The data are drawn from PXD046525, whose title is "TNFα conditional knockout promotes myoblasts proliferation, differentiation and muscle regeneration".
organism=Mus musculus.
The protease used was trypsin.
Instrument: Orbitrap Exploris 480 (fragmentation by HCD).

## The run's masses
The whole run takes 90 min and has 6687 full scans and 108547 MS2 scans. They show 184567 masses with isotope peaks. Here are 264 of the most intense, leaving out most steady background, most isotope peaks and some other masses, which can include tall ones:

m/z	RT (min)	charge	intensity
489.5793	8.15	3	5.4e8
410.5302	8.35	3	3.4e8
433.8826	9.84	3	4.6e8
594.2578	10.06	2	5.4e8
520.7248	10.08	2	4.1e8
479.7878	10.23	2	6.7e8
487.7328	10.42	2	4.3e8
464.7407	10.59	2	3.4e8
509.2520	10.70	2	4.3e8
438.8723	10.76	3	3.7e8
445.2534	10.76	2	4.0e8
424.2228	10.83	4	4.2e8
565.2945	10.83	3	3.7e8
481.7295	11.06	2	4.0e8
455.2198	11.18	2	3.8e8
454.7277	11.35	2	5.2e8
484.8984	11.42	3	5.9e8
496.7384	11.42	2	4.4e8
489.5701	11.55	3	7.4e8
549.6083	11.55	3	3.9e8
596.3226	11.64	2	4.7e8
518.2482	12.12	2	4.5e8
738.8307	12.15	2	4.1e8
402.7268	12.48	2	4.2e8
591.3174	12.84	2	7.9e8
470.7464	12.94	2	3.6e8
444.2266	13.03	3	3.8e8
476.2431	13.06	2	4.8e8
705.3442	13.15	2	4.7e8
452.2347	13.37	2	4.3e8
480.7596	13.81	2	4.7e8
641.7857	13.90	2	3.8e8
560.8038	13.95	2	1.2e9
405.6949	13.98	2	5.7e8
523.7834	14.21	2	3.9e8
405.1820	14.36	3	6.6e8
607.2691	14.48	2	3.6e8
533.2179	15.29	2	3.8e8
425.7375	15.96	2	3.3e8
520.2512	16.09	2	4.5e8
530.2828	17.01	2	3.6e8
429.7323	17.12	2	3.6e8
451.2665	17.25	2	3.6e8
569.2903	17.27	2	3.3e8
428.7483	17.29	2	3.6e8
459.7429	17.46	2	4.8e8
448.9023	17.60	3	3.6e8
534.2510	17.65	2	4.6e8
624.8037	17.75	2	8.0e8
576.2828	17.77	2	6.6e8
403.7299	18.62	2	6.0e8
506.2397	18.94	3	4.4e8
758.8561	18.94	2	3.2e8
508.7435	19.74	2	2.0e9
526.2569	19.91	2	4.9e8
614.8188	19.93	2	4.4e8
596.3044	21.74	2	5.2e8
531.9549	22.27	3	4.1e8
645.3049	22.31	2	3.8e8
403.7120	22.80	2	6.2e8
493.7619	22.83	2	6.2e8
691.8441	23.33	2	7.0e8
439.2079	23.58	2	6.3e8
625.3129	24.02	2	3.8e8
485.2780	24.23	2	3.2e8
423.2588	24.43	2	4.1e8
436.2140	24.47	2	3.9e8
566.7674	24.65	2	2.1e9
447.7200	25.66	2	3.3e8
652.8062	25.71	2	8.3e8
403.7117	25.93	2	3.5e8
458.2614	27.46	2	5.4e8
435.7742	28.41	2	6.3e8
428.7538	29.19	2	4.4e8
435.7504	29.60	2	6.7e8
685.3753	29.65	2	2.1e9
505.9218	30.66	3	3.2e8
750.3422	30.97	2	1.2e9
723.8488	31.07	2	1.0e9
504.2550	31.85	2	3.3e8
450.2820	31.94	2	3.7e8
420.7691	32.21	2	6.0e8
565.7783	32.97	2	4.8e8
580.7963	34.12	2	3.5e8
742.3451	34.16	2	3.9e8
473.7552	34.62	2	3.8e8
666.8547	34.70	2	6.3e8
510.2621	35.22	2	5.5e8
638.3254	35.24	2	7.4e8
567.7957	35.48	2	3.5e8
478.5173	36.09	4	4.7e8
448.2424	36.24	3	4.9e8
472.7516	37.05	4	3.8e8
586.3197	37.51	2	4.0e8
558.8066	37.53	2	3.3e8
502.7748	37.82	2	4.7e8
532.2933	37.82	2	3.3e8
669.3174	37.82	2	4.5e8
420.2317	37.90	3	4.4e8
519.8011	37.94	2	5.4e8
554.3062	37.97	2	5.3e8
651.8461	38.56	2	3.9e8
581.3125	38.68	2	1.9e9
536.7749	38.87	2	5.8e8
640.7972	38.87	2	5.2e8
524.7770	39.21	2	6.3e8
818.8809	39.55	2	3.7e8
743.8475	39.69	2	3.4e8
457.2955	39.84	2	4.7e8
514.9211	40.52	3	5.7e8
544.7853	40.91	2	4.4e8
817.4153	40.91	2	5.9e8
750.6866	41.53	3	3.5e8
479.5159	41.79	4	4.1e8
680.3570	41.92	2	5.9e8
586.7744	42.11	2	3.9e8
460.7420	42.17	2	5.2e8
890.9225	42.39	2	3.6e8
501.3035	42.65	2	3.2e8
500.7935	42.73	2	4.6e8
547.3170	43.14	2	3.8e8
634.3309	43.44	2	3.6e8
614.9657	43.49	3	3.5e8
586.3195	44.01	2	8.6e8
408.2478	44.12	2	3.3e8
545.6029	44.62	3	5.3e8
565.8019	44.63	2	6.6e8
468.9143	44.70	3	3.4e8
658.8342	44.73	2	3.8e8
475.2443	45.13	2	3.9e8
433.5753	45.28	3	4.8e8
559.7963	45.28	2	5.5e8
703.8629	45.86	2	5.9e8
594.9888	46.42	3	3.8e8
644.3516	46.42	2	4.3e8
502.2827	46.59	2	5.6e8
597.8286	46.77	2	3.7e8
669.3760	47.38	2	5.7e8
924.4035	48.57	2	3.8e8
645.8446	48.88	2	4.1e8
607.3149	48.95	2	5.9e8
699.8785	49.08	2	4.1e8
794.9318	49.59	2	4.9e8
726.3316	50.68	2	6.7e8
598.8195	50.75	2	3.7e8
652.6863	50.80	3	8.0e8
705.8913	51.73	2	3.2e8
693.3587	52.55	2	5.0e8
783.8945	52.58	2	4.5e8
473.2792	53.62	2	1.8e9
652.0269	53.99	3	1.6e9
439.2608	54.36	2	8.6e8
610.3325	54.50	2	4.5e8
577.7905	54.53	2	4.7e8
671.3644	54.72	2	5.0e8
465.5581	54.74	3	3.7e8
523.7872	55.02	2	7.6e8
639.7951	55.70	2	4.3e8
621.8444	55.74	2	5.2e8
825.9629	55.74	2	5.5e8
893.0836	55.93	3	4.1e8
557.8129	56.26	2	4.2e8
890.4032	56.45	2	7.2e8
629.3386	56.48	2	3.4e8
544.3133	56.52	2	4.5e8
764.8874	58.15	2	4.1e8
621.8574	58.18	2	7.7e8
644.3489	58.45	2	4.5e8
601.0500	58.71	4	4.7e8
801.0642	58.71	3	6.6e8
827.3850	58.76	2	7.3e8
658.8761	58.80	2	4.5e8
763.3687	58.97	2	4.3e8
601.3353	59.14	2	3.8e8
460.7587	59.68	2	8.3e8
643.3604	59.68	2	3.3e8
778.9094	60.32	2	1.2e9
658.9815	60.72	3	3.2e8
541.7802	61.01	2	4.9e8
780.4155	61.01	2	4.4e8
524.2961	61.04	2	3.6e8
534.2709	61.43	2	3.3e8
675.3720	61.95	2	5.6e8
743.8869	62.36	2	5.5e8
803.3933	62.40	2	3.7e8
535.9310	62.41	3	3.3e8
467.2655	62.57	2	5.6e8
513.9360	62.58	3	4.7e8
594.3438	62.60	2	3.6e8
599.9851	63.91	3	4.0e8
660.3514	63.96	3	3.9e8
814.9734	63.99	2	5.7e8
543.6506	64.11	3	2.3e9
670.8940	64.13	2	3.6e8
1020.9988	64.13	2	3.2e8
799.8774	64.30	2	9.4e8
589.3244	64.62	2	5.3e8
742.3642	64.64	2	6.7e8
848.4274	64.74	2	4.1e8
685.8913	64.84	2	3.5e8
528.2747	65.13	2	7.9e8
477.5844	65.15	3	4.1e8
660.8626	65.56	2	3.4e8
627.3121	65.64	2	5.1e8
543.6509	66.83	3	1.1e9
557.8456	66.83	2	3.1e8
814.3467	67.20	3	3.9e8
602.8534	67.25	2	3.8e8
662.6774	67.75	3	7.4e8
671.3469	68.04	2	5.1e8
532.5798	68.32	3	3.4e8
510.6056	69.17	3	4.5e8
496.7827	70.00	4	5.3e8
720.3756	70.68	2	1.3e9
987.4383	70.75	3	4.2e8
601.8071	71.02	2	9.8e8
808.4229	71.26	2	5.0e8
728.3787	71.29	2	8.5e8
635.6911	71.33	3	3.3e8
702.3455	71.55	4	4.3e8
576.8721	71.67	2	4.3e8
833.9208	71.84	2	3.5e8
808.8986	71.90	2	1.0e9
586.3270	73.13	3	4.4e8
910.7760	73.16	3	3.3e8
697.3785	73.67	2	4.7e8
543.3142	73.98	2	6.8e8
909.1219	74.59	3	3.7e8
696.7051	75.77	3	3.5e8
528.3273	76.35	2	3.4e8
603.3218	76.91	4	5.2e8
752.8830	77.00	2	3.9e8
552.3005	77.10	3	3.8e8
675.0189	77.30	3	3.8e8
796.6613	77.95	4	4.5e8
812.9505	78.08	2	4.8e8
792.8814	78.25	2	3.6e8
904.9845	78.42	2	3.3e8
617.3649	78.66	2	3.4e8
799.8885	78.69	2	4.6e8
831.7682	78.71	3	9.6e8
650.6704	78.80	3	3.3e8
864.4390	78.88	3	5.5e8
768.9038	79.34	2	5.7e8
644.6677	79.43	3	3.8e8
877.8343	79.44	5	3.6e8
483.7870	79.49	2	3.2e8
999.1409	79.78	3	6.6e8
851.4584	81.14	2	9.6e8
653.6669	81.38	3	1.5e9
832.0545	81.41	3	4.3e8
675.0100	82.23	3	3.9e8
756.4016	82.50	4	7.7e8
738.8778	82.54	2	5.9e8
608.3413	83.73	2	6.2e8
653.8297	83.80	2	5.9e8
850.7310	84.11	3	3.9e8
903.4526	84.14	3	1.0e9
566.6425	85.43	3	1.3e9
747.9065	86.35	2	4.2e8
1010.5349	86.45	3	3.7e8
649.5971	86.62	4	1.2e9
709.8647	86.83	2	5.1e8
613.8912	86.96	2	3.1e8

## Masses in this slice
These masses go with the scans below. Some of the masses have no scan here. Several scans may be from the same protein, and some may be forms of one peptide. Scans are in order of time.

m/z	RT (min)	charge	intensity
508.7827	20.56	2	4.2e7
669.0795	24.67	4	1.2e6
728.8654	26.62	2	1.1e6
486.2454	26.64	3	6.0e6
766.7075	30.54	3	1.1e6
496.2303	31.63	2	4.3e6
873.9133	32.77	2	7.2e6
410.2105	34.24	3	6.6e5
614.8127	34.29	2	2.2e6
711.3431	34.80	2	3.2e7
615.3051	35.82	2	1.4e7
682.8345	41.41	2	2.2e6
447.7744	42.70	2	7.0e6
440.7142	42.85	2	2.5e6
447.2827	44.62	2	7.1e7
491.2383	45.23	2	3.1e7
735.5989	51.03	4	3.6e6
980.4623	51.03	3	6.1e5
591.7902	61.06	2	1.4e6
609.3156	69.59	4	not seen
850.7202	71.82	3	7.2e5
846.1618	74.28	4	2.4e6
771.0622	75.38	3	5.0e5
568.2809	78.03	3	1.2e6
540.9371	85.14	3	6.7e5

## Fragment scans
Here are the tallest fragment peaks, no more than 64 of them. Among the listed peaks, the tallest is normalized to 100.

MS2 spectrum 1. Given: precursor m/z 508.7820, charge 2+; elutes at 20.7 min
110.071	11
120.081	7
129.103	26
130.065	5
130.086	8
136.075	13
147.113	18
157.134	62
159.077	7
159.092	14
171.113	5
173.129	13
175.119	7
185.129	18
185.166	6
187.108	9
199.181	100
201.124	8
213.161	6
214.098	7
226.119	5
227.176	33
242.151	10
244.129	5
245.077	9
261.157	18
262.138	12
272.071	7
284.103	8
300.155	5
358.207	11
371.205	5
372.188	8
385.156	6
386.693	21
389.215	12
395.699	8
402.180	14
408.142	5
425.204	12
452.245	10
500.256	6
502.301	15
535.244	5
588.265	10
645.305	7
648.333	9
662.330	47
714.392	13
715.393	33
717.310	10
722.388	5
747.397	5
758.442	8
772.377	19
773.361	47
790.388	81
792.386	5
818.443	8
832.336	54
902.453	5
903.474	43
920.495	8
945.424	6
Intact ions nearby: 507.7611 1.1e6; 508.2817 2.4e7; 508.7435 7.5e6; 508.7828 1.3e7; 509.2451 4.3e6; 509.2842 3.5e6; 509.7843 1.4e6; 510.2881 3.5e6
Ranked matches: {"ILQC[Carbamidomethyl]LQNK": "secure"}
From: (Lyso)-N-acylphosphatidylethanolamine lipase (Abhd4, Q8VD66)
Assignments: [(129.103, "y1-H2O"), (130.086, "y1-NH3"), (147.113, "y1"), (199.181, "a2"), (227.176, "b2"), (242.151, "internal LQ"), (244.129, "y2-NH3"), (261.157, "y2"), (371.205, "y3-H2O"), (372.188, "y3-NH3"), (389.215, "y3"), (395.699, "y6²⁺"), (402.180, "internal LQC[Carbamidomethyl]"), (452.245, "y7²⁺"), (502.301, "y4"), (645.305, "y5-NH3"), (662.330, "y5"), (773.361, "y6-NH3"), (790.388, "y6"), (903.474, "y7")]
Probable co-eluting peptide: ALDEYYDK (2+), giving b2 185.129, y2 262.138, b3 300.155, y3 425.204, y4 588.265, y5 717.310, y6 832.336, y7 945.424

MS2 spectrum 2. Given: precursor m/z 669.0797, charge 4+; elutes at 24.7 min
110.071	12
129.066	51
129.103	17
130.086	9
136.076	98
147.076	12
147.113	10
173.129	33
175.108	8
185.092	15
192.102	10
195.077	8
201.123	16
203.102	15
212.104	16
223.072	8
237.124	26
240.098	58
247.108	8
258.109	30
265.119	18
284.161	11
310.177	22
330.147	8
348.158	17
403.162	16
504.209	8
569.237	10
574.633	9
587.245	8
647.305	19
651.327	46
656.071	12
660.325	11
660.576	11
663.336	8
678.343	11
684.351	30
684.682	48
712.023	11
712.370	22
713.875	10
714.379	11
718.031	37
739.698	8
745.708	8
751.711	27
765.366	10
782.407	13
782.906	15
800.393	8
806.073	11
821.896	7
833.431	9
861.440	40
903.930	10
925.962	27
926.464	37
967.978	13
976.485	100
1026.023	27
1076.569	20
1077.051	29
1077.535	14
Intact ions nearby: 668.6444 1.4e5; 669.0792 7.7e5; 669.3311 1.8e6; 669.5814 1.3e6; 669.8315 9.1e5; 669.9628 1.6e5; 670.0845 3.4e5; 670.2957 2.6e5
Ranked matches: {"EQYTTVTEGTHIERPENQHIYK": "secure"}
From: Gamma-sarcoglycan (Sgcg, P82348)
Assignments: [(110.071, "immonium H"), (129.103, "y1-H2O"), (130.086, "y1-NH3"), (136.076, "immonium Y"), (147.076, "y2-NH3²⁺"), (147.113, "y1"), (173.129, "internal TV-CO"), (175.108, "internal TT-CO"), (185.092, "internal TT-H2O"), (201.123, "internal TV"), (203.102, "internal TT"), (237.124, "internal YT-CO"), (240.098, "b2-H2O"), (247.108, "internal YT-H2O"), (258.109, "b2"), (265.119, "internal YT"), (310.177, "y2"), (403.162, "b3-H2O"), (504.209, "b4-H2O"), (574.633, "y14³⁺"), (651.327, "y16³⁺"), (684.351, "y17³⁺"), (684.682, "y17³⁺ isotope"), (713.875, "y11²⁺"), (714.379, "y11²⁺ isotope"), (718.031, "y18³⁺"), (751.711, "y19³⁺"), (782.407, "y12²⁺"), (782.906, "y12²⁺ isotope"), (806.073, "y20³⁺"), (861.440, "y14²⁺"), (925.962, "y15²⁺"), (926.464, "y15²⁺ isotope"), (967.978, "y16-NH3²⁺"), (976.485, "y16²⁺"), (1026.023, "y17²⁺")]

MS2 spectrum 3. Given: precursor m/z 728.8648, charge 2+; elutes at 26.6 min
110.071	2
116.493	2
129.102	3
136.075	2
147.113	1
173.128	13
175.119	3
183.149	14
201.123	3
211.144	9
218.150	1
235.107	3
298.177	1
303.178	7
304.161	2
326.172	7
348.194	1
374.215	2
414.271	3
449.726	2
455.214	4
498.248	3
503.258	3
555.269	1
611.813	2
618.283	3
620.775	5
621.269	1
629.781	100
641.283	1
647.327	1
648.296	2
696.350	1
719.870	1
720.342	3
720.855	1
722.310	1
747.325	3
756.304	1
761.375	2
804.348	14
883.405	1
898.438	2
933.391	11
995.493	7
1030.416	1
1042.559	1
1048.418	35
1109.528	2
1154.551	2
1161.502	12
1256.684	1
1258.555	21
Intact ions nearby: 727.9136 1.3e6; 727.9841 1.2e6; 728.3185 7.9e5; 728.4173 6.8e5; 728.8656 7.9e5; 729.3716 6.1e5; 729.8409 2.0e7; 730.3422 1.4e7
Ranked matches: {"YAINPHLTEDQR": "probable"}
From: RNA-binding protein NOB1 (Nob1, Q8BW10)
Assignments: [(110.071, "immonium H"), (136.075, "immonium Y"), (175.119, "y1"), (235.107, "b2"), (303.178, "y2"), (348.194, "b3"), (449.726, "y7²⁺"), (498.248, "y8²⁺"), (555.269, "y9²⁺"), (611.813, "y10²⁺"), (647.327, "y11²⁺"), (648.296, "y5"), (696.350, "b6"), (720.342, "prec-NH3²⁺"), (761.375, "y6"), (898.438, "y7"), (995.493, "y8"), (1109.528, "y9"), (1154.551, "b10")]
Probable co-eluting peptide: SIPLDEGEDEAQR (2+), giving b2 201.123, b3 298.177, y3 374.215, y4 503.258, y5 618.283, y6 747.325, y7 804.348, y8 933.391, y9 1048.418, y10 1161.502, y11 1258.555

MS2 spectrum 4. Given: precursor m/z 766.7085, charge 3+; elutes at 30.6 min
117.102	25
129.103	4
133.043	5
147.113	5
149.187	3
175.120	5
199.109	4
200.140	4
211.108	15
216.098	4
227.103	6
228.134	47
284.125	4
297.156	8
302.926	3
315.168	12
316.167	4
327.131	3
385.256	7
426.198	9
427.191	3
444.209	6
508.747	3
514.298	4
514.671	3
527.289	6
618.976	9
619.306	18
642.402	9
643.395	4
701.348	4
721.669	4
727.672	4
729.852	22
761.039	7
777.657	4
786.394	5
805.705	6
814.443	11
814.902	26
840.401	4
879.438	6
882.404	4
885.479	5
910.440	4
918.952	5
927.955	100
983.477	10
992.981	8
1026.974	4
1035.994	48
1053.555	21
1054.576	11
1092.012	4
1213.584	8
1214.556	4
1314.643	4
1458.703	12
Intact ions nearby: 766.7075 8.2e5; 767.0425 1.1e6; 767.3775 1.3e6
Ranked matches: {"VQSEPEGLGSTC[Carbamidomethyl]PAAGDKEPLR": "secure"}
From: Paxillin (Pxn, A0A1D5RMM8)
Assignments: [(133.043, "immonium C(cam)"), (175.120, "y1"), (199.109, "internal EP-CO"), (200.140, "a2"), (211.108, "b2-NH3"), (216.098, "internal QS"), (227.103, "internal EP"), (228.134, "b2"), (284.125, "internal PEG"), (297.156, "b3-H2O"), (315.168, "b3"), (385.256, "y3"), (426.198, "b4-H2O"), (444.209, "b4"), (514.298, "y4"), (527.289, "y10²⁺"), (642.402, "y5"), (701.348, "y13²⁺"), (729.852, "y14²⁺"), (761.039, "prec-NH3³⁺"), (786.394, "y15²⁺"), (814.443, "y7"), (814.902, "y16²⁺"), (840.401, "b8"), (879.438, "y17²⁺"), (885.479, "y8"), (918.952, "y18-H2O²⁺"), (927.955, "y18²⁺"), (983.477, "y19-H2O²⁺"), (1026.974, "y20-H2O²⁺"), (1035.994, "y20²⁺"), (1053.555, "y10"), (1213.584, "y11"), (1314.643, "y12"), (1458.703, "y14")]

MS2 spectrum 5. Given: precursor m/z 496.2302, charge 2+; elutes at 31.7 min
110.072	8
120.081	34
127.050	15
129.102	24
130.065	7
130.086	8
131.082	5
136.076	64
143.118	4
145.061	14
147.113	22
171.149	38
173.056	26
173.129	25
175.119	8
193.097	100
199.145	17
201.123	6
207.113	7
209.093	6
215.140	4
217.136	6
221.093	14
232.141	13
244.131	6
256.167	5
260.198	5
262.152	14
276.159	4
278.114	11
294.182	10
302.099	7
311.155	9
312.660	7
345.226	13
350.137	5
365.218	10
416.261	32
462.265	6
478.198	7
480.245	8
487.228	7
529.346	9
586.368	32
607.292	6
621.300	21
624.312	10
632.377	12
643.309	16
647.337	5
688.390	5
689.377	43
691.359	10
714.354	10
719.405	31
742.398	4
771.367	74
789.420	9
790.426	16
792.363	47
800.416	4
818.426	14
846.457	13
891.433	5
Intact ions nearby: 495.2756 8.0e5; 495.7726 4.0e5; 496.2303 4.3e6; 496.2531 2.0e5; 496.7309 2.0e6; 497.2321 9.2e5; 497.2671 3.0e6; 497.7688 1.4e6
Ranked matches: {"GYGAYDAFK": "secure"}
From: Eukaryotic translation initiation factor 2 subunit 1 (Eif2s1, Q6ZWX6)
Assignments: [(120.081, "immonium F"), (129.102, "y1-H2O"), (130.086, "y1-NH3"), (136.076, "immonium Y"), (147.113, "y1"), (193.097, "a2"), (221.093, "b2"), (278.114, "b3"), (294.182, "y2"), (350.137, "internal AYD"), (365.218, "y3"), (480.245, "y4"), (487.228, "prec-H2O²⁺"), (643.309, "y5"), (714.354, "y6"), (771.367, "y7")]

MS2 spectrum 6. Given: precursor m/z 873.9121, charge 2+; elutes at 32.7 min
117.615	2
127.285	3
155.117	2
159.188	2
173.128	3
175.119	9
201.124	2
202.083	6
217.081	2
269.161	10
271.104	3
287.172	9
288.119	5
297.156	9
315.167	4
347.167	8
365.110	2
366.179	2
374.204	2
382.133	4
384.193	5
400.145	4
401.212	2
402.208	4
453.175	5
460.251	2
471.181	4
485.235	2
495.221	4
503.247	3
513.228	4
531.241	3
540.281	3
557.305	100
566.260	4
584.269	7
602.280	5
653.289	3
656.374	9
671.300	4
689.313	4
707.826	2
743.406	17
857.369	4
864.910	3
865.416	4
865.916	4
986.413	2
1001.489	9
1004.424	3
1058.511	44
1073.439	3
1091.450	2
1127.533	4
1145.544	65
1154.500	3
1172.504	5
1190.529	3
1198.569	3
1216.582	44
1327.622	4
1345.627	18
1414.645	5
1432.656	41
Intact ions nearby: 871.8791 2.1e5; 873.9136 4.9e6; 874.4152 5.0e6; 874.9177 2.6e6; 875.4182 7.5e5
Ranked matches: {"GGSISEASGEESVPLGDR": "secure"}
From: Junctional sarcoplasmic reticulum protein 1 (Jsrp1, Q3MI48)
Assignments: [(173.128, "internal SI-CO"), (175.119, "y1"), (201.124, "internal SI"), (202.083, "b3"), (217.081, "internal SE"), (287.172, "a4"), (288.119, "internal SEA"), (297.156, "b4-H2O"), (315.167, "b4"), (347.167, "y3"), (460.251, "y4"), (503.247, "a6"), (513.228, "b6-H2O"), (531.241, "b6"), (540.281, "y5-NH3"), (557.305, "y5"), (584.269, "b7-H2O"), (602.280, "b7"), (656.374, "y6"), (671.300, "b8-H2O"), (689.313, "b8"), (707.826, "y14-H2O²⁺"), (743.406, "y7"), (857.369, "b10-H2O"), (864.910, "prec-H2O²⁺"), (865.416, "prec-H2O²⁺ isotope"), (865.916, "prec-H2O²⁺ 2nd isotope"), (986.413, "b11-H2O"), (1001.489, "y9"), (1004.424, "b11"), (1058.511, "y10"), (1073.439, "b12-H2O"), (1091.450, "b12"), (1127.533, "y11-H2O"), (1145.544, "y11"), (1172.504, "b13-H2O"), (1190.529, "b13"), (1198.569, "y12-H2O"), (1216.582, "y12"), (1327.622, "y13-H2O"), (1345.627, "y13"), (1414.645, "y14-H2O"), (1432.656, "y14")]

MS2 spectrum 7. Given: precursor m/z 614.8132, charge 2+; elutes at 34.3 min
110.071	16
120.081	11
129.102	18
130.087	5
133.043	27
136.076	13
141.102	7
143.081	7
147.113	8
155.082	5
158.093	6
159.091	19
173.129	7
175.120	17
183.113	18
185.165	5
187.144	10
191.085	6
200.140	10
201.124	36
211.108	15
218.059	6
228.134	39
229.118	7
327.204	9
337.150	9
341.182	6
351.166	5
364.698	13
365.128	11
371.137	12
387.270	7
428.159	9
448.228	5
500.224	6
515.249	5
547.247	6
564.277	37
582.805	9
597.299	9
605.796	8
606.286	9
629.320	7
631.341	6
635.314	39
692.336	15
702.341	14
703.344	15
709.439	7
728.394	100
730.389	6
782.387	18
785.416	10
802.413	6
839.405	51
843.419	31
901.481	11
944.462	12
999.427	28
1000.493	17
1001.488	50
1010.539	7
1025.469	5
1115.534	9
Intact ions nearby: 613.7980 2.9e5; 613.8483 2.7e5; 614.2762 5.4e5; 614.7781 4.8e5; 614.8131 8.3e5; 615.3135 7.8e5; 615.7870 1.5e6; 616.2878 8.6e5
Ranked matches: {"LNGTDPEDVIR": "secure"}
From: Myosin regulatory light chain 12B (Myl12b, Q3THE2) (or a close relative)
Assignments: [(158.093, "y1-NH3"), (175.120, "y1"), (200.140, "a2"), (211.108, "b2-NH3"), (228.134, "b2"), (364.698, "y6²⁺"), (387.270, "y3"), (631.341, "y5"), (728.394, "y6"), (843.419, "y7"), (944.462, "y8"), (1001.488, "y9"), (1115.534, "y10")]
Probable co-eluting peptide: EVC[Carbamidomethyl]GFAPYER (2+), giving b2 229.118, y4 564.277, y5 635.314, y6 782.387, y7 839.405

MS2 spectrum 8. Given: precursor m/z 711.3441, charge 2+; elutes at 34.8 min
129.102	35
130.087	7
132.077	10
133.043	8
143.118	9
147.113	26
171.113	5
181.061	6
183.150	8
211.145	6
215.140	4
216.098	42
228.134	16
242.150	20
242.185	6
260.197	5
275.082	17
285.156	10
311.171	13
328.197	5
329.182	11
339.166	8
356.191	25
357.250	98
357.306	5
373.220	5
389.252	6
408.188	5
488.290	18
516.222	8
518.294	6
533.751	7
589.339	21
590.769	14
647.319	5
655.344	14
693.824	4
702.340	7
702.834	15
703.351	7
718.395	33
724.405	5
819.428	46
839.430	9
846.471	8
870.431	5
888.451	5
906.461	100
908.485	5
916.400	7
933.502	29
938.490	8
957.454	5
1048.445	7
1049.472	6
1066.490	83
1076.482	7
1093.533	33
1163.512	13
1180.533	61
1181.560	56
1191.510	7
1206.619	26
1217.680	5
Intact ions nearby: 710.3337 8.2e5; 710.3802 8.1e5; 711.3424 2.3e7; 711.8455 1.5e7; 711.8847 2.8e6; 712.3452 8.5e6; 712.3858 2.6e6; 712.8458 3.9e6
Ranked matches: {"AGLNC[Carbamidomethyl]STETMPIK": "secure"}
From: Eukaryotic translation initiation factor 2 subunit 1 (Eif2s1, Q6ZWX6)
Assignments: [(129.102, "y1-H2O"), (130.087, "y1-NH3"), (133.043, "immonium C(cam)"), (143.118, "internal GL-CO"), (147.113, "y1"), (171.113, "internal GL"), (183.150, "internal PI-CO"), (211.145, "internal PI"), (228.134, "internal LN"), (242.150, "b3"), (242.185, "y2-H2O"), (260.197, "y2"), (275.082, "internal NC[Carbamidomethyl]"), (285.156, "internal GLN"), (328.197, "a4"), (339.166, "b4-NH3"), (356.191, "b4"), (357.250, "y3"), (488.290, "y4"), (516.222, "b5"), (533.751, "y9²⁺"), (589.339, "y5"), (590.769, "y10²⁺"), (647.319, "y11²⁺"), (702.340, "prec-H2O²⁺"), (702.834, "prec-NH3²⁺"), (819.428, "y7"), (888.451, "y8-H2O"), (906.461, "y8"), (1049.472, "y9-NH3"), (1066.490, "y9"), (1163.512, "y10-NH3"), (1180.533, "y10")]
Probable co-eluting peptide: SQLC[Carbamidomethyl]SQSLEITR (2+), giving b2 216.098, b3 329.182, y3 389.252, y4 518.294, y7 846.471, y8 933.502, y9 1093.533, y10 1206.619

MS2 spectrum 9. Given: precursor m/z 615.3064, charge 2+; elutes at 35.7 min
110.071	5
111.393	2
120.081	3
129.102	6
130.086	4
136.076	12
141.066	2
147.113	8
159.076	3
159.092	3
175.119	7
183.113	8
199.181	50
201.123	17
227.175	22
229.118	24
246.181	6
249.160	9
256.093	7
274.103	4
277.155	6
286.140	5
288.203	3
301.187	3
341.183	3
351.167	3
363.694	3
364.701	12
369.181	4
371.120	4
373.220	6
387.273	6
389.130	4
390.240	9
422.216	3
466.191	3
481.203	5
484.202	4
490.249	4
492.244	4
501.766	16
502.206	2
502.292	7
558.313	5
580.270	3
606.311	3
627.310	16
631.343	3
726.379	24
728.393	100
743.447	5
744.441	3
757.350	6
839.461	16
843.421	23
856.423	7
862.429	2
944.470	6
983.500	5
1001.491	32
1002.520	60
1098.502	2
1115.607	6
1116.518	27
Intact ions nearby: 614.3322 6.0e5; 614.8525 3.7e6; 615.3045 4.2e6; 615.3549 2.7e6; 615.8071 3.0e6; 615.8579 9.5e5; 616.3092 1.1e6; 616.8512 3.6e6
Against scan 7, this peptide measures about 0.99 Da heavier. The peaks in common include scan 7's y1, y3, y5, y6, y6²⁺, y7, y8 and y9. Moved by the same mass: that scan's b2 to 229.118, y10 to 1116.518.
Ranked matches: {"LN[Deamidated]GTDPEDVIR": "secure"}
From: Myosin regulatory light chain 12B (Myl12b, Q3THE2) (or a close relative)
Assignments: [(141.066, "internal GT-H2O"), (159.076, "internal GT"), (175.119, "y1"), (201.123, "a2"), (229.118, "b2"), (256.093, "internal N[Deamidated]GT-H2O"), (274.103, "internal N[Deamidated]GT"), (286.140, "b3"), (288.203, "y2"), (364.701, "y6²⁺"), (369.181, "b4-H2O"), (387.273, "y3"), (389.130, "internal N[Deamidated]GTD"), (422.216, "y7²⁺"), (484.202, "b5-H2O"), (492.244, "y9-H2O²⁺"), (631.343, "y5"), (728.393, "y6"), (843.421, "y7"), (944.470, "y8"), (1001.491, "y9"), (1098.502, "y10-H2O"), (1116.518, "y10")]

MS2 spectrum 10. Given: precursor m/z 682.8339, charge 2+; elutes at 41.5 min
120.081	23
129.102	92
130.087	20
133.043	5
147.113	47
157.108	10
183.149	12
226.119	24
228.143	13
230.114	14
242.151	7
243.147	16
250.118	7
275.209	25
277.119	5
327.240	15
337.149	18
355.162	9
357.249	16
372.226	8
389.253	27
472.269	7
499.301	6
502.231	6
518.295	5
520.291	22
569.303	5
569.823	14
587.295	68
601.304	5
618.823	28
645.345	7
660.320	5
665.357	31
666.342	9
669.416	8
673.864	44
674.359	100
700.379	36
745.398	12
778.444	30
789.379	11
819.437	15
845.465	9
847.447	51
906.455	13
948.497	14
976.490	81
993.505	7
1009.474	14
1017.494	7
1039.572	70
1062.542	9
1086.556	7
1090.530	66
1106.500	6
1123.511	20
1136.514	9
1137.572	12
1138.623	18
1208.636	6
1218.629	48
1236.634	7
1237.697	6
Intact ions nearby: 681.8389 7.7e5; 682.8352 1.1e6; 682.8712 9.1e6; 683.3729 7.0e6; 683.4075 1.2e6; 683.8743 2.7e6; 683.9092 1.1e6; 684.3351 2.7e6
Compared with scan 8, this peptide measures about 57.02 Da lighter. Recurring here: scan 8's b3, y1, y3, y7 and y8. Moved by the same mass: that scan's y9 to 1009.474, y10 to 1123.511.
Ranked matches: {"AGLNCSTETMPIK": "probable"}
From: Eukaryotic translation initiation factor 2 subunit 1 (Eif2s1, Q6ZWX6)
Assignments: [(129.102, "y1-H2O"), (130.087, "y1-NH3"), (147.113, "y1"), (242.151, "b3"), (357.249, "y3"), (700.379, "y6-H2O"), (819.437, "y7"), (906.455, "y8"), (1009.474, "y9"), (1106.500, "y10-NH3"), (1123.511, "y10")]

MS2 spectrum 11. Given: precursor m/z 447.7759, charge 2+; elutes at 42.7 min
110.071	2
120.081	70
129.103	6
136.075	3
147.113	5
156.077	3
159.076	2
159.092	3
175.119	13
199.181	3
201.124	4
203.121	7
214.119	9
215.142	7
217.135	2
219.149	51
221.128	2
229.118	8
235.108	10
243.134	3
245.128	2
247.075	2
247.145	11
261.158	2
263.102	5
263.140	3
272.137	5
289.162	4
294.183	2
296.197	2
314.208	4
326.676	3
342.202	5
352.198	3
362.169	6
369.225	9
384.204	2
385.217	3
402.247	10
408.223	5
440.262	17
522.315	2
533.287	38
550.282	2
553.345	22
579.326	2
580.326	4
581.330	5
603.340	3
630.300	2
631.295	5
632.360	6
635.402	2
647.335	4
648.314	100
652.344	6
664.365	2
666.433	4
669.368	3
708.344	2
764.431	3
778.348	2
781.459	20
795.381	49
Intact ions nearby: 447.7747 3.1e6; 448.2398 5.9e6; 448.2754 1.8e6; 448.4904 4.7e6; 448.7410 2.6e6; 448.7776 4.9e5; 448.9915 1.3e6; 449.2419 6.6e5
Ranked matches: {"IN[Deamidated]LIAPPR": "secure"}
From: Eukaryotic translation initiation factor 2 subunit 1 (Eif2s1, Q6ZWX6)
Assignments: [(175.119, "y1"), (201.124, "a2"), (229.118, "b2"), (314.208, "a3"), (342.202, "b3"), (352.198, "y3-NH3"), (369.225, "y3"), (440.262, "y4"), (553.345, "y5"), (666.433, "y6"), (764.431, "y7-NH3"), (781.459, "y7")]

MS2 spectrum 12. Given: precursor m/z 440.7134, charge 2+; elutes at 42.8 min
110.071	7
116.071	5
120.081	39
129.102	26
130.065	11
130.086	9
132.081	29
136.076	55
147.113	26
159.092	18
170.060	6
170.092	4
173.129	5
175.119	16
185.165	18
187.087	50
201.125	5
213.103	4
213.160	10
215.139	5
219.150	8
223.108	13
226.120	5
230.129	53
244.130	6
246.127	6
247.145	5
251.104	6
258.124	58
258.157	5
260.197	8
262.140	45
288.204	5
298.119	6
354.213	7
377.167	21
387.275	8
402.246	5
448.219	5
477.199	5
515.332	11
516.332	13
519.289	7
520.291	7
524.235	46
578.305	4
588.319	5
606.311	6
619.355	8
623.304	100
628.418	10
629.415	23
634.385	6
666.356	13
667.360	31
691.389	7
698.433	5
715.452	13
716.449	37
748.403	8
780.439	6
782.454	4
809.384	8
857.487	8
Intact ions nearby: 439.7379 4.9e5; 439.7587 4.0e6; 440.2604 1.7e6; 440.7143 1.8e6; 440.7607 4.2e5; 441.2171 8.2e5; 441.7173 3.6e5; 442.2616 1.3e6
Ranked matches: {"AWVFDDK": "secure"}
From: Eukaryotic translation initiation factor 2 subunit 1 (Eif2s1, Q6ZWX6)
Assignments: [(120.081, "immonium F"), (129.102, "y1-H2O"), (130.086, "y1-NH3"), (147.113, "y1"), (159.092, "immonium W"), (219.150, "internal VF-CO"), (230.129, "a2"), (244.130, "y2-H2O"), (247.145, "internal VF"), (258.124, "b2"), (262.140, "y2"), (377.167, "y3"), (477.199, "internal VFDD"), (524.235, "y4"), (623.304, "y5"), (809.384, "y6")]

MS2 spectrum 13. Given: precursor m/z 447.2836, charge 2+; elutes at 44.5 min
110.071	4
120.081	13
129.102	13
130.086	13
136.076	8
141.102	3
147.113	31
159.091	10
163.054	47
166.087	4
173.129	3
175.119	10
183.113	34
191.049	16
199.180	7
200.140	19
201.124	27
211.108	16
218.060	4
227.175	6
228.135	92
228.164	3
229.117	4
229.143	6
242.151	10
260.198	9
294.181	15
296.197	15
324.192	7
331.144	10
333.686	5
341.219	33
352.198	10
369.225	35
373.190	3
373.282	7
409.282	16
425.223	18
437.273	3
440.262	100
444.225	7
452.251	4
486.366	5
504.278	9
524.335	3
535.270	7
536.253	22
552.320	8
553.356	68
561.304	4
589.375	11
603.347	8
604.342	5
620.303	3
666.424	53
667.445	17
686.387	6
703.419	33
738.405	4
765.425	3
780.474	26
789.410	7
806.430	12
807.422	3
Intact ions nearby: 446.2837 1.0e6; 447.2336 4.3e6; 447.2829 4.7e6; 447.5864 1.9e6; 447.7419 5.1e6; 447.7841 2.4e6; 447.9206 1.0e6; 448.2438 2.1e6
Against scan 11, this peptide measures about 0.98 Da lighter. Recurring here: that scan's y1, y3, y4 and y6. Moved by the same mass: scan 11's b2 to 228.135, b3 to 341.219, y7 to 780.474.
Ranked matches: {"INLIAPPR": "secure"}
From: Eukaryotic translation initiation factor 2 subunit 1 (Eif2s1, Q6ZWX6)
Assignments: [(175.119, "y1"), (199.180, "internal LI-CO"), (200.140, "a2"), (211.108, "b2-NH3"), (227.175, "internal LI"), (228.135, "b2"), (324.192, "b3-NH3"), (341.219, "b3"), (352.198, "y3-NH3"), (369.225, "y3"), (437.273, "b4-NH3"), (440.262, "y4"), (666.424, "y6"), (780.474, "y7")]

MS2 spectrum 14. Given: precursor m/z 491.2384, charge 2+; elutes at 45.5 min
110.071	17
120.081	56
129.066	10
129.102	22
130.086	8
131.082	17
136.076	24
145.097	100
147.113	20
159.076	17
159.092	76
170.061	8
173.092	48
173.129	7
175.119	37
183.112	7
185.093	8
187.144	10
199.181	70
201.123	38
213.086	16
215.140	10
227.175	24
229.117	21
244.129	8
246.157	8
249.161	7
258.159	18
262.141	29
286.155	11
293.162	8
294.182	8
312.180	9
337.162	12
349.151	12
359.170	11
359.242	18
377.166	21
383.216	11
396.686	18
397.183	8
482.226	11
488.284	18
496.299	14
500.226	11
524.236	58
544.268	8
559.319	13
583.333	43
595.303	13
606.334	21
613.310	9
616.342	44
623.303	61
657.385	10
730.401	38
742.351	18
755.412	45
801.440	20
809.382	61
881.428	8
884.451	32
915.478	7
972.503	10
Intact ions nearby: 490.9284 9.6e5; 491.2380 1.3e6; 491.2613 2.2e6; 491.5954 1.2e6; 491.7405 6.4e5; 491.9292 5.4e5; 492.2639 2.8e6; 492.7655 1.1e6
Against scan 12, this peptide measures about 101.05 Da heavier. The peaks in common include that scan's y1, y2, y3, y4, y5 and y6. Shifted by that mass: scan 12's b2 to 359.170 (b3 here).
Ranked matches: {"TAWVFDDK": "secure"}
From: Eukaryotic translation initiation factor 2 subunit 1 (Eif2s1, Q6ZWX6)
Assignments: [(120.081, "immonium F"), (129.102, "y1-H2O"), (130.086, "y1-NH3"), (145.097, "a2"), (147.113, "y1"), (159.092, "immonium W"), (173.092, "b2"), (244.129, "y2-H2O"), (258.159, "internal WV-CO"), (262.141, "y2"), (286.155, "internal WV"), (359.170, "b3"), (377.166, "y3"), (396.686, "y6-NH3²⁺"), (482.226, "prec-H2O²⁺"), (524.236, "y4"), (623.303, "y5"), (809.382, "y6")]
Probable co-eluting peptide: AQHYLELGAEIAR (3+), giving y1 175.119, y2 246.157, b3 337.162, y3 359.242, y4 488.284, b4 500.226, y5 559.319, b5 613.310, y6 616.342, b6 742.351

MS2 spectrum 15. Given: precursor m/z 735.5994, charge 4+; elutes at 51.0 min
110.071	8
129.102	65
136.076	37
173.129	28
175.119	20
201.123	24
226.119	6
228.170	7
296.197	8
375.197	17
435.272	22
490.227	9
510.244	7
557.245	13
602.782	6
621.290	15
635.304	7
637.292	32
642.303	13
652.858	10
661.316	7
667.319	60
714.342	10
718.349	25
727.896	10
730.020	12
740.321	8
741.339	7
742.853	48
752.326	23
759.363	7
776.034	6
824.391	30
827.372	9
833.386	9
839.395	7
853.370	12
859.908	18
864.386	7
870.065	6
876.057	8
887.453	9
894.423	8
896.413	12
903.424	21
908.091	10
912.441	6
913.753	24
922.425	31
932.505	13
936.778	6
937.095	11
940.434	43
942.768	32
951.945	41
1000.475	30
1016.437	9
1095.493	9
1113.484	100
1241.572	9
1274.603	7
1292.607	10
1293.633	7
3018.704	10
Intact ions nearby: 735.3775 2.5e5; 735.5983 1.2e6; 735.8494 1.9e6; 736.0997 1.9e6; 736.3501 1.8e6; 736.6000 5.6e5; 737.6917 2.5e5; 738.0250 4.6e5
Ranked matches: {"LSLEGDHSTPPSAYGSVKPYTN[Deamidated]FDAER": "secure"}
From: Annexin A2 (Anxa2, P07356)
Assignments: [(110.071, "immonium H"), (136.076, "immonium Y"), (173.129, "a2"), (175.119, "y1"), (201.123, "b2"), (228.170, "internal VK"), (296.197, "b3-H2O"), (375.197, "y3"), (490.227, "y4"), (510.244, "b10-H2O²⁺"), (557.245, "y9²⁺"), (621.290, "y10²⁺"), (637.292, "y5"), (667.319, "y18³⁺"), (714.342, "y12²⁺"), (730.020, "b21³⁺"), (742.853, "y13²⁺"), (752.326, "y6"), (824.391, "y14²⁺"), (839.395, "b8"), (853.370, "y7"), (859.908, "y15²⁺"), (876.057, "y24³⁺"), (894.423, "y16-H2O²⁺"), (903.424, "y16²⁺"), (912.441, "a9"), (913.753, "y25³⁺"), (922.425, "b26³⁺"), (940.434, "b9"), (942.768, "y26³⁺"), (951.945, "y17²⁺"), (1000.475, "y18²⁺"), (1016.437, "y8"), (1113.484, "y9"), (1241.572, "y10"), (1274.603, "b13-H2O"), (1292.607, "b13")]

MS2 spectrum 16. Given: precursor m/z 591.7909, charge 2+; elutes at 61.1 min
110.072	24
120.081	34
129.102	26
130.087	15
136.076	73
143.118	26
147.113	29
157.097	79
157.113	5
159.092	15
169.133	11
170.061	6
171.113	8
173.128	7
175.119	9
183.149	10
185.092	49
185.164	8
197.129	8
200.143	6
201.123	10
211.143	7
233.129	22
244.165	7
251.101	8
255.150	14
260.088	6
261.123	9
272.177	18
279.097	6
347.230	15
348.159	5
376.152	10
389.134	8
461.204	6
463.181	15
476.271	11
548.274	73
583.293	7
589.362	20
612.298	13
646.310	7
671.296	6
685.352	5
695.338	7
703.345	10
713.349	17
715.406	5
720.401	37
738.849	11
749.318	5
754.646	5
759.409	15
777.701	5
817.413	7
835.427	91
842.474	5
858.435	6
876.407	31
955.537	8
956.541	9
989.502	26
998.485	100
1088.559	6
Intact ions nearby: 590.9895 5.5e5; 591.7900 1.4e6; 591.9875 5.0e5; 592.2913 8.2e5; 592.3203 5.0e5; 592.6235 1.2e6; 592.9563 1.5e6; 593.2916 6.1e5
Ranked matches: {"SPYDMLESIK": "secure"}
From: Annexin A2 (Anxa2, P07356)
Assignments: [(129.102, "y1-H2O"), (130.087, "y1-NH3"), (136.076, "immonium Y"), (147.113, "y1"), (157.097, "a2"), (173.128, "internal SI-CO"), (185.092, "b2"), (201.123, "internal SI"), (233.129, "internal PY-CO"), (251.101, "internal YD-CO"), (261.123, "internal PY"), (279.097, "internal YD"), (347.230, "y3"), (348.159, "b3"), (376.152, "internal PYD"), (463.181, "b4"), (476.271, "y4"), (548.274, "y9²⁺"), (589.362, "y5"), (720.401, "y6"), (749.318, "internal PYDMLE"), (817.413, "y7-H2O"), (835.427, "y7"), (998.485, "y8")]

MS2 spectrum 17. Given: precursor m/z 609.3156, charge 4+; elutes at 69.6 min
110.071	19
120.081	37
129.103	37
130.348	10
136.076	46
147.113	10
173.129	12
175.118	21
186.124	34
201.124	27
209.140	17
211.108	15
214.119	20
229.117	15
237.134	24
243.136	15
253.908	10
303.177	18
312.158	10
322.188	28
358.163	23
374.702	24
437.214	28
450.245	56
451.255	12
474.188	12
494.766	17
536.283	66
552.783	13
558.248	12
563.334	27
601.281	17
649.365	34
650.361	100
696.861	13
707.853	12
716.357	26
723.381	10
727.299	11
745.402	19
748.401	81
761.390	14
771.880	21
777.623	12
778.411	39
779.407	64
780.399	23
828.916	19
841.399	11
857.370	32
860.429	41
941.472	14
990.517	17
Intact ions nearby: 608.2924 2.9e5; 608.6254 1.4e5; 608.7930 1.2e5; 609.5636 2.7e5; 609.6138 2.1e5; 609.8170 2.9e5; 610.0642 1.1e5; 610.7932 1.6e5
Ranked matches: {"HVAEVLEYTKDEQLESLFQR": "secure"}
From: Eukaryotic translation initiation factor 2 subunit 1 (Eif2s1, Q6ZWX6)
Assignments: [(110.071, "immonium H"), (120.081, "immonium F"), (136.076, "immonium Y"), (173.129, "internal SL-CO"), (175.118, "y1"), (201.124, "internal SL"), (209.140, "a2"), (211.108, "internal EV-H2O"), (229.117, "internal EV"), (237.134, "b2"), (243.136, "internal LE"), (303.177, "y2"), (437.214, "b4"), (450.245, "y3"), (536.283, "b5"), (563.334, "y4"), (649.365, "b6"), (650.361, "y5"), (696.861, "y11²⁺"), (707.853, "b12²⁺"), (761.390, "y6-H2O"), (771.880, "b13²⁺"), (778.411, "b7"), (779.407, "y6"), (828.916, "y13²⁺"), (941.472, "b8"), (990.517, "y16-H2O²⁺")]

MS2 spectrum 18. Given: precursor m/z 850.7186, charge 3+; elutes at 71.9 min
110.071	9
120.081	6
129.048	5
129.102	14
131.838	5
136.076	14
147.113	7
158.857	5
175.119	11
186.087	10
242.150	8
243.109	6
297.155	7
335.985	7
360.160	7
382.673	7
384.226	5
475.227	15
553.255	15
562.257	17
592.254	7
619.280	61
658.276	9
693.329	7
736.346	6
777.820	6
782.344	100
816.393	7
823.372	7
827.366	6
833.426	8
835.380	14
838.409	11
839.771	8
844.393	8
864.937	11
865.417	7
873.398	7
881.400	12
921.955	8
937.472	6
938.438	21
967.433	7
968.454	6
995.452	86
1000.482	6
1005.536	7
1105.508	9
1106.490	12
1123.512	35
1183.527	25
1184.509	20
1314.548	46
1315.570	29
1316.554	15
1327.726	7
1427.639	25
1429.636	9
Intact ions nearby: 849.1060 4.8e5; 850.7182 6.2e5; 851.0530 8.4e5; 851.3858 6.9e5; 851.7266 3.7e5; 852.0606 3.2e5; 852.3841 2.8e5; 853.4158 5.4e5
Ranked matches: {"LDMMPHLETDMIQGGVYGSGGGER": "secure"}
From: A-kinase anchor protein 8-like (Akap8l, Q9R0L7)
Assignments: [(110.071, "immonium H"), (136.076, "immonium Y"), (175.119, "y1"), (186.087, "internal QG"), (242.150, "internal IQ"), (243.109, "internal QGG"), (360.160, "b3"), (382.673, "y8-H2O²⁺"), (475.227, "y5"), (553.255, "y12-H2O²⁺"), (562.257, "y6"), (592.254, "b10²⁺"), (619.280, "y7"), (782.344, "y8"), (835.380, "b15²⁺"), (838.409, "b7"), (881.400, "y9"), (938.438, "y10"), (967.433, "b8"), (995.452, "y11"), (1105.508, "y12-H2O"), (1106.490, "y12-NH3"), (1123.512, "y12"), (1183.527, "b10"), (1314.548, "b11"), (1427.639, "b12")]

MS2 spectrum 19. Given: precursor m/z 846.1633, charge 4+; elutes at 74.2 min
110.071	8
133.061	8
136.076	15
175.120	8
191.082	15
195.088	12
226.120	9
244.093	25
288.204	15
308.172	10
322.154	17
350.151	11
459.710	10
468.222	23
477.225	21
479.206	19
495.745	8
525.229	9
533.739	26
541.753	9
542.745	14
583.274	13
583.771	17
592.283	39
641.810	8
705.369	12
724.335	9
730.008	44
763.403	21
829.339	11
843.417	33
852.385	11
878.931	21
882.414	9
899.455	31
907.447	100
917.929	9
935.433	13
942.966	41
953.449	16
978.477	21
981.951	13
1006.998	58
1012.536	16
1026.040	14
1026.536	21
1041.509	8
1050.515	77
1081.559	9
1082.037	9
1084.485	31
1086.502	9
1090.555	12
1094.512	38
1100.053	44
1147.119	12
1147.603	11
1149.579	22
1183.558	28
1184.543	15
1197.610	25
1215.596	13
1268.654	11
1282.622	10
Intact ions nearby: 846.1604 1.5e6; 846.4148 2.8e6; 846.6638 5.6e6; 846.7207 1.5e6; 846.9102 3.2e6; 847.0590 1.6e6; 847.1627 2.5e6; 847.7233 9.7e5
Ranked matches: {"GHISAGSNQTMVVSGAAGAC[Carbamidomethyl]GSLAGQIGHLLGC[Carbamidomethyl]SR": "secure"}
From: Prostaglandin reductase 2 (Ptgr2, Q8VDQ1)
Assignments: [(110.071, "immonium H"), (175.120, "y1"), (195.088, "b2"), (308.172, "b3"), (468.222, "b10-H2O²⁺"), (477.225, "b10²⁺"), (479.206, "y4"), (533.739, "b11-H2O²⁺"), (542.745, "b11²⁺"), (583.274, "b12-H2O²⁺"), (583.771, "b12-NH3²⁺"), (592.283, "y5"), (641.810, "b13²⁺"), (705.369, "y6"), (724.335, "b8"), (763.403, "y15²⁺"), (843.417, "y16²⁺"), (852.385, "b9"), (878.931, "y17²⁺"), (882.414, "y8-NH3"), (899.455, "y8"), (907.447, "y18²⁺"), (935.433, "b10-H2O"), (942.966, "y19²⁺"), (953.449, "b10"), (978.477, "y20²⁺"), (1006.998, "y21²⁺"), (1012.536, "y9"), (1041.509, "y22-H2O²⁺"), (1050.515, "y22²⁺"), (1084.485, "b11"), (1100.053, "y23²⁺"), (1149.579, "y24²⁺"), (1183.558, "b12"), (1197.610, "y11"), (1268.654, "y12"), (1282.622, "b13")]

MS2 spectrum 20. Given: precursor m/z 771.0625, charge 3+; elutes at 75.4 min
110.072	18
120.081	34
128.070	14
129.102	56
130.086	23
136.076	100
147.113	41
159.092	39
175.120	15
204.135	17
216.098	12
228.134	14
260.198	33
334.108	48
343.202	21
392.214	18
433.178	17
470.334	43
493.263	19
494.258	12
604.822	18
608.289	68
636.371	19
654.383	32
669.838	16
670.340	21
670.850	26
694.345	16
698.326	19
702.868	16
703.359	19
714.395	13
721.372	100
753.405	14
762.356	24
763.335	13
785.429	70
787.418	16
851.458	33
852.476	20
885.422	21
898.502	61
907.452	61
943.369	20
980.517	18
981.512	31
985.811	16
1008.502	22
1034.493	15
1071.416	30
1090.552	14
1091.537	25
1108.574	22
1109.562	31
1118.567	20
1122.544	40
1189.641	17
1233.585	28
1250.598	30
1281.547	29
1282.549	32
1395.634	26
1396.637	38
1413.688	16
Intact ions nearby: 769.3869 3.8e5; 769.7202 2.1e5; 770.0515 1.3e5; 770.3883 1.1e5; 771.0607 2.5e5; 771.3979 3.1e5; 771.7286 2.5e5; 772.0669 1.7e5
Ranked matches: {"KDVPITMIYGANTWIDTSTGK": "secure"}
From: (Lyso)-N-acylphosphatidylethanolamine lipase (Abhd4, Q8VD66)
Assignments: [(129.102, "y1-H2O"), (130.086, "y1-NH3"), (136.076, "immonium Y"), (147.113, "y1"), (159.092, "immonium W"), (204.135, "y2"), (216.098, "internal NT"), (343.202, "b3"), (392.214, "y4"), (493.263, "y5"), (608.289, "y6"), (636.371, "b6-H2O"), (654.383, "b6"), (694.345, "b13-NH3²⁺"), (698.326, "y13-H2O²⁺"), (702.868, "b13²⁺"), (703.359, "y7-H2O"), (721.372, "y7"), (785.429, "b7"), (898.502, "b8"), (907.452, "y8"), (1008.502, "y9"), (1122.544, "y10"), (1189.641, "b11"), (1233.585, "y12-NH3"), (1250.598, "y12"), (1396.637, "y13-NH3")]

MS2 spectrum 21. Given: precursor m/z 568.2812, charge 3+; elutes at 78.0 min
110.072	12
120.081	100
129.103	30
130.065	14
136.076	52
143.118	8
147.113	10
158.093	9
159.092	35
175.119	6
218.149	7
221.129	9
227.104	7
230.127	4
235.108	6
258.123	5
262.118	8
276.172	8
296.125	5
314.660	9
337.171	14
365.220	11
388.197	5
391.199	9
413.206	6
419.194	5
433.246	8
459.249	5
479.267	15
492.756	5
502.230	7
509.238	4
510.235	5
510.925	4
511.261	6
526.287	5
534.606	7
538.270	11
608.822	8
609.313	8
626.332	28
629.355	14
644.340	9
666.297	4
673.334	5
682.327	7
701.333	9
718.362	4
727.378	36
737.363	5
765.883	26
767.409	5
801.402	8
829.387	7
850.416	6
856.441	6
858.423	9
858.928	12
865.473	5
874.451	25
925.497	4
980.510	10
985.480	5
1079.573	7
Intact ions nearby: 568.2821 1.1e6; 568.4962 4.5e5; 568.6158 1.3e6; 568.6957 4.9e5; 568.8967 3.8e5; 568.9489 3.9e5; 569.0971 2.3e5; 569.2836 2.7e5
Ranked matches: {"FKDFYQFTFNFAK": "secure"}
From: DCN1-like protein 1 (Dcun1d1, Q9QZ73)
Assignments: [(120.081, "immonium F"), (129.103, "y1-H2O"), (136.076, "immonium Y"), (147.113, "y1"), (218.149, "y2"), (262.118, "internal FN"), (276.172, "b2"), (365.220, "y3"), (391.199, "b3"), (479.267, "y4"), (492.756, "y8-H2O²⁺"), (510.235, "internal FTFN"), (538.270, "b4"), (609.313, "y5-NH3"), (626.332, "y5"), (673.334, "a5"), (701.333, "b5"), (727.378, "y6"), (829.387, "b6"), (856.441, "y7-H2O"), (874.451, "y7"), (985.480, "y8-NH3")]

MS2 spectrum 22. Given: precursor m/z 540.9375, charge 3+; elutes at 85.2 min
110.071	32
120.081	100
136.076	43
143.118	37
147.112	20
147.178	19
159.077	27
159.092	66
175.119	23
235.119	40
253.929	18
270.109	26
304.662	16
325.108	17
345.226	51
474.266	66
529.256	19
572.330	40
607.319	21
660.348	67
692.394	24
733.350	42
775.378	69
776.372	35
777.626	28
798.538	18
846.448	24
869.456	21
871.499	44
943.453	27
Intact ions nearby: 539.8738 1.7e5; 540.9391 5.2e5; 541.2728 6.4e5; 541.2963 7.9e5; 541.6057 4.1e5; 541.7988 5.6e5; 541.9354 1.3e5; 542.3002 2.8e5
Ranked matches: {"HPFFFGLDWEGLR": "secure"}
From: Myotonin-protein kinase (Dmpk, P54265)
Assignments: [(110.071, "immonium H"), (120.081, "immonium F"), (159.092, "immonium W"), (175.119, "y1"), (235.119, "b2"), (345.226, "y3"), (474.266, "y4"), (529.256, "b4"), (660.348, "y5"), (733.350, "b6"), (775.378, "y6"), (943.453, "b8-H2O")]

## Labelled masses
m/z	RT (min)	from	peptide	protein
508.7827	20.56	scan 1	ILQC[Carbamidomethyl]LQNK	Abhd4
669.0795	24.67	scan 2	EQYTTVTEGTHIERPENQHIYK	Sgcg
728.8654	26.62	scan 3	YAINPHLTEDQR	Nob1
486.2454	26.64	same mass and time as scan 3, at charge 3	YAINPHLTEDQR	Nob1
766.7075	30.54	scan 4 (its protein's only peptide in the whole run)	VQSEPEGLGSTC[Carbamidomethyl]PAAGDKEPLR	Pxn (rests on one peptide)
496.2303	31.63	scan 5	GYGAYDAFK	Eif2s1
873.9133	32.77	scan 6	GGSISEASGEESVPLGDR	Jsrp1
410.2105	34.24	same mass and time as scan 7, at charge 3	LNGTDPEDVIR	Myl12b (or a close relative)
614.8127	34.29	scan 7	LNGTDPEDVIR	Myl12b (or a close relative)
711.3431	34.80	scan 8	AGLNC[Carbamidomethyl]STETMPIK	Eif2s1
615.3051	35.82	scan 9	LN[Deamidated]GTDPEDVIR	Myl12b (or a close relative)
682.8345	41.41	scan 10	AGLNCSTETMPIK	Eif2s1
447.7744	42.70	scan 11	IN[Deamidated]LIAPPR	Eif2s1
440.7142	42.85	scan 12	AWVFDDK	Eif2s1
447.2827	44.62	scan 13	INLIAPPR	Eif2s1
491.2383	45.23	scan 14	TAWVFDDK	Eif2s1
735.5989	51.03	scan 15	LSLEGDHSTPPSAYGSVKPYTN[Deamidated]FDAER	Anxa2
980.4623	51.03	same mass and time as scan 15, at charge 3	LSLEGDHSTPPSAYGSVKPYTN[Deamidated]FDAER	Anxa2
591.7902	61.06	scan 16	SPYDMLESIK	Anxa2
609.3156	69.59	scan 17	HVAEVLEYTKDEQLESLFQR	Eif2s1
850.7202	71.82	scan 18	LDMMPHLETDMIQGGVYGSGGGER	Akap8l
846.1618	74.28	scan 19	GHISAGSNQTMVVSGAAGAC[Carbamidomethyl]GSLAGQIGHLLGC[Carbamidomethyl]SR	Ptgr2
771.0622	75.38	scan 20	KDVPITMIYGANTWIDTSTGK	Abhd4
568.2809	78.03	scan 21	FKDFYQFTFNFAK	Dcun1d1
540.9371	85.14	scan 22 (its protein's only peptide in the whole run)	HPFFFGLDWEGLR	Dmpk (rests on one peptide)

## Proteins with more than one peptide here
- Scans 1 and 20: 2 peptides of (Lyso)-N-acylphosphatidylethanolamine lipase (Abhd4, Q8VD66). These scans cover residues 35-42 and 279-299 of its 342 residues.
- Scans 5, 8, 10, 11, 12, 13, 14 and 17: 6 peptides of Eukaryotic translation initiation factor 2 subunit 1 (Eif2s1, Q6ZWX6). These scans cover residues 114-141, 146-154 and 214-234 of its 315 residues.
- Scans 15 and 16: 2 peptides of Annexin A2 (Anxa2, P07356). These scans cover residues 11-37 and 236-245 of its 339 residues.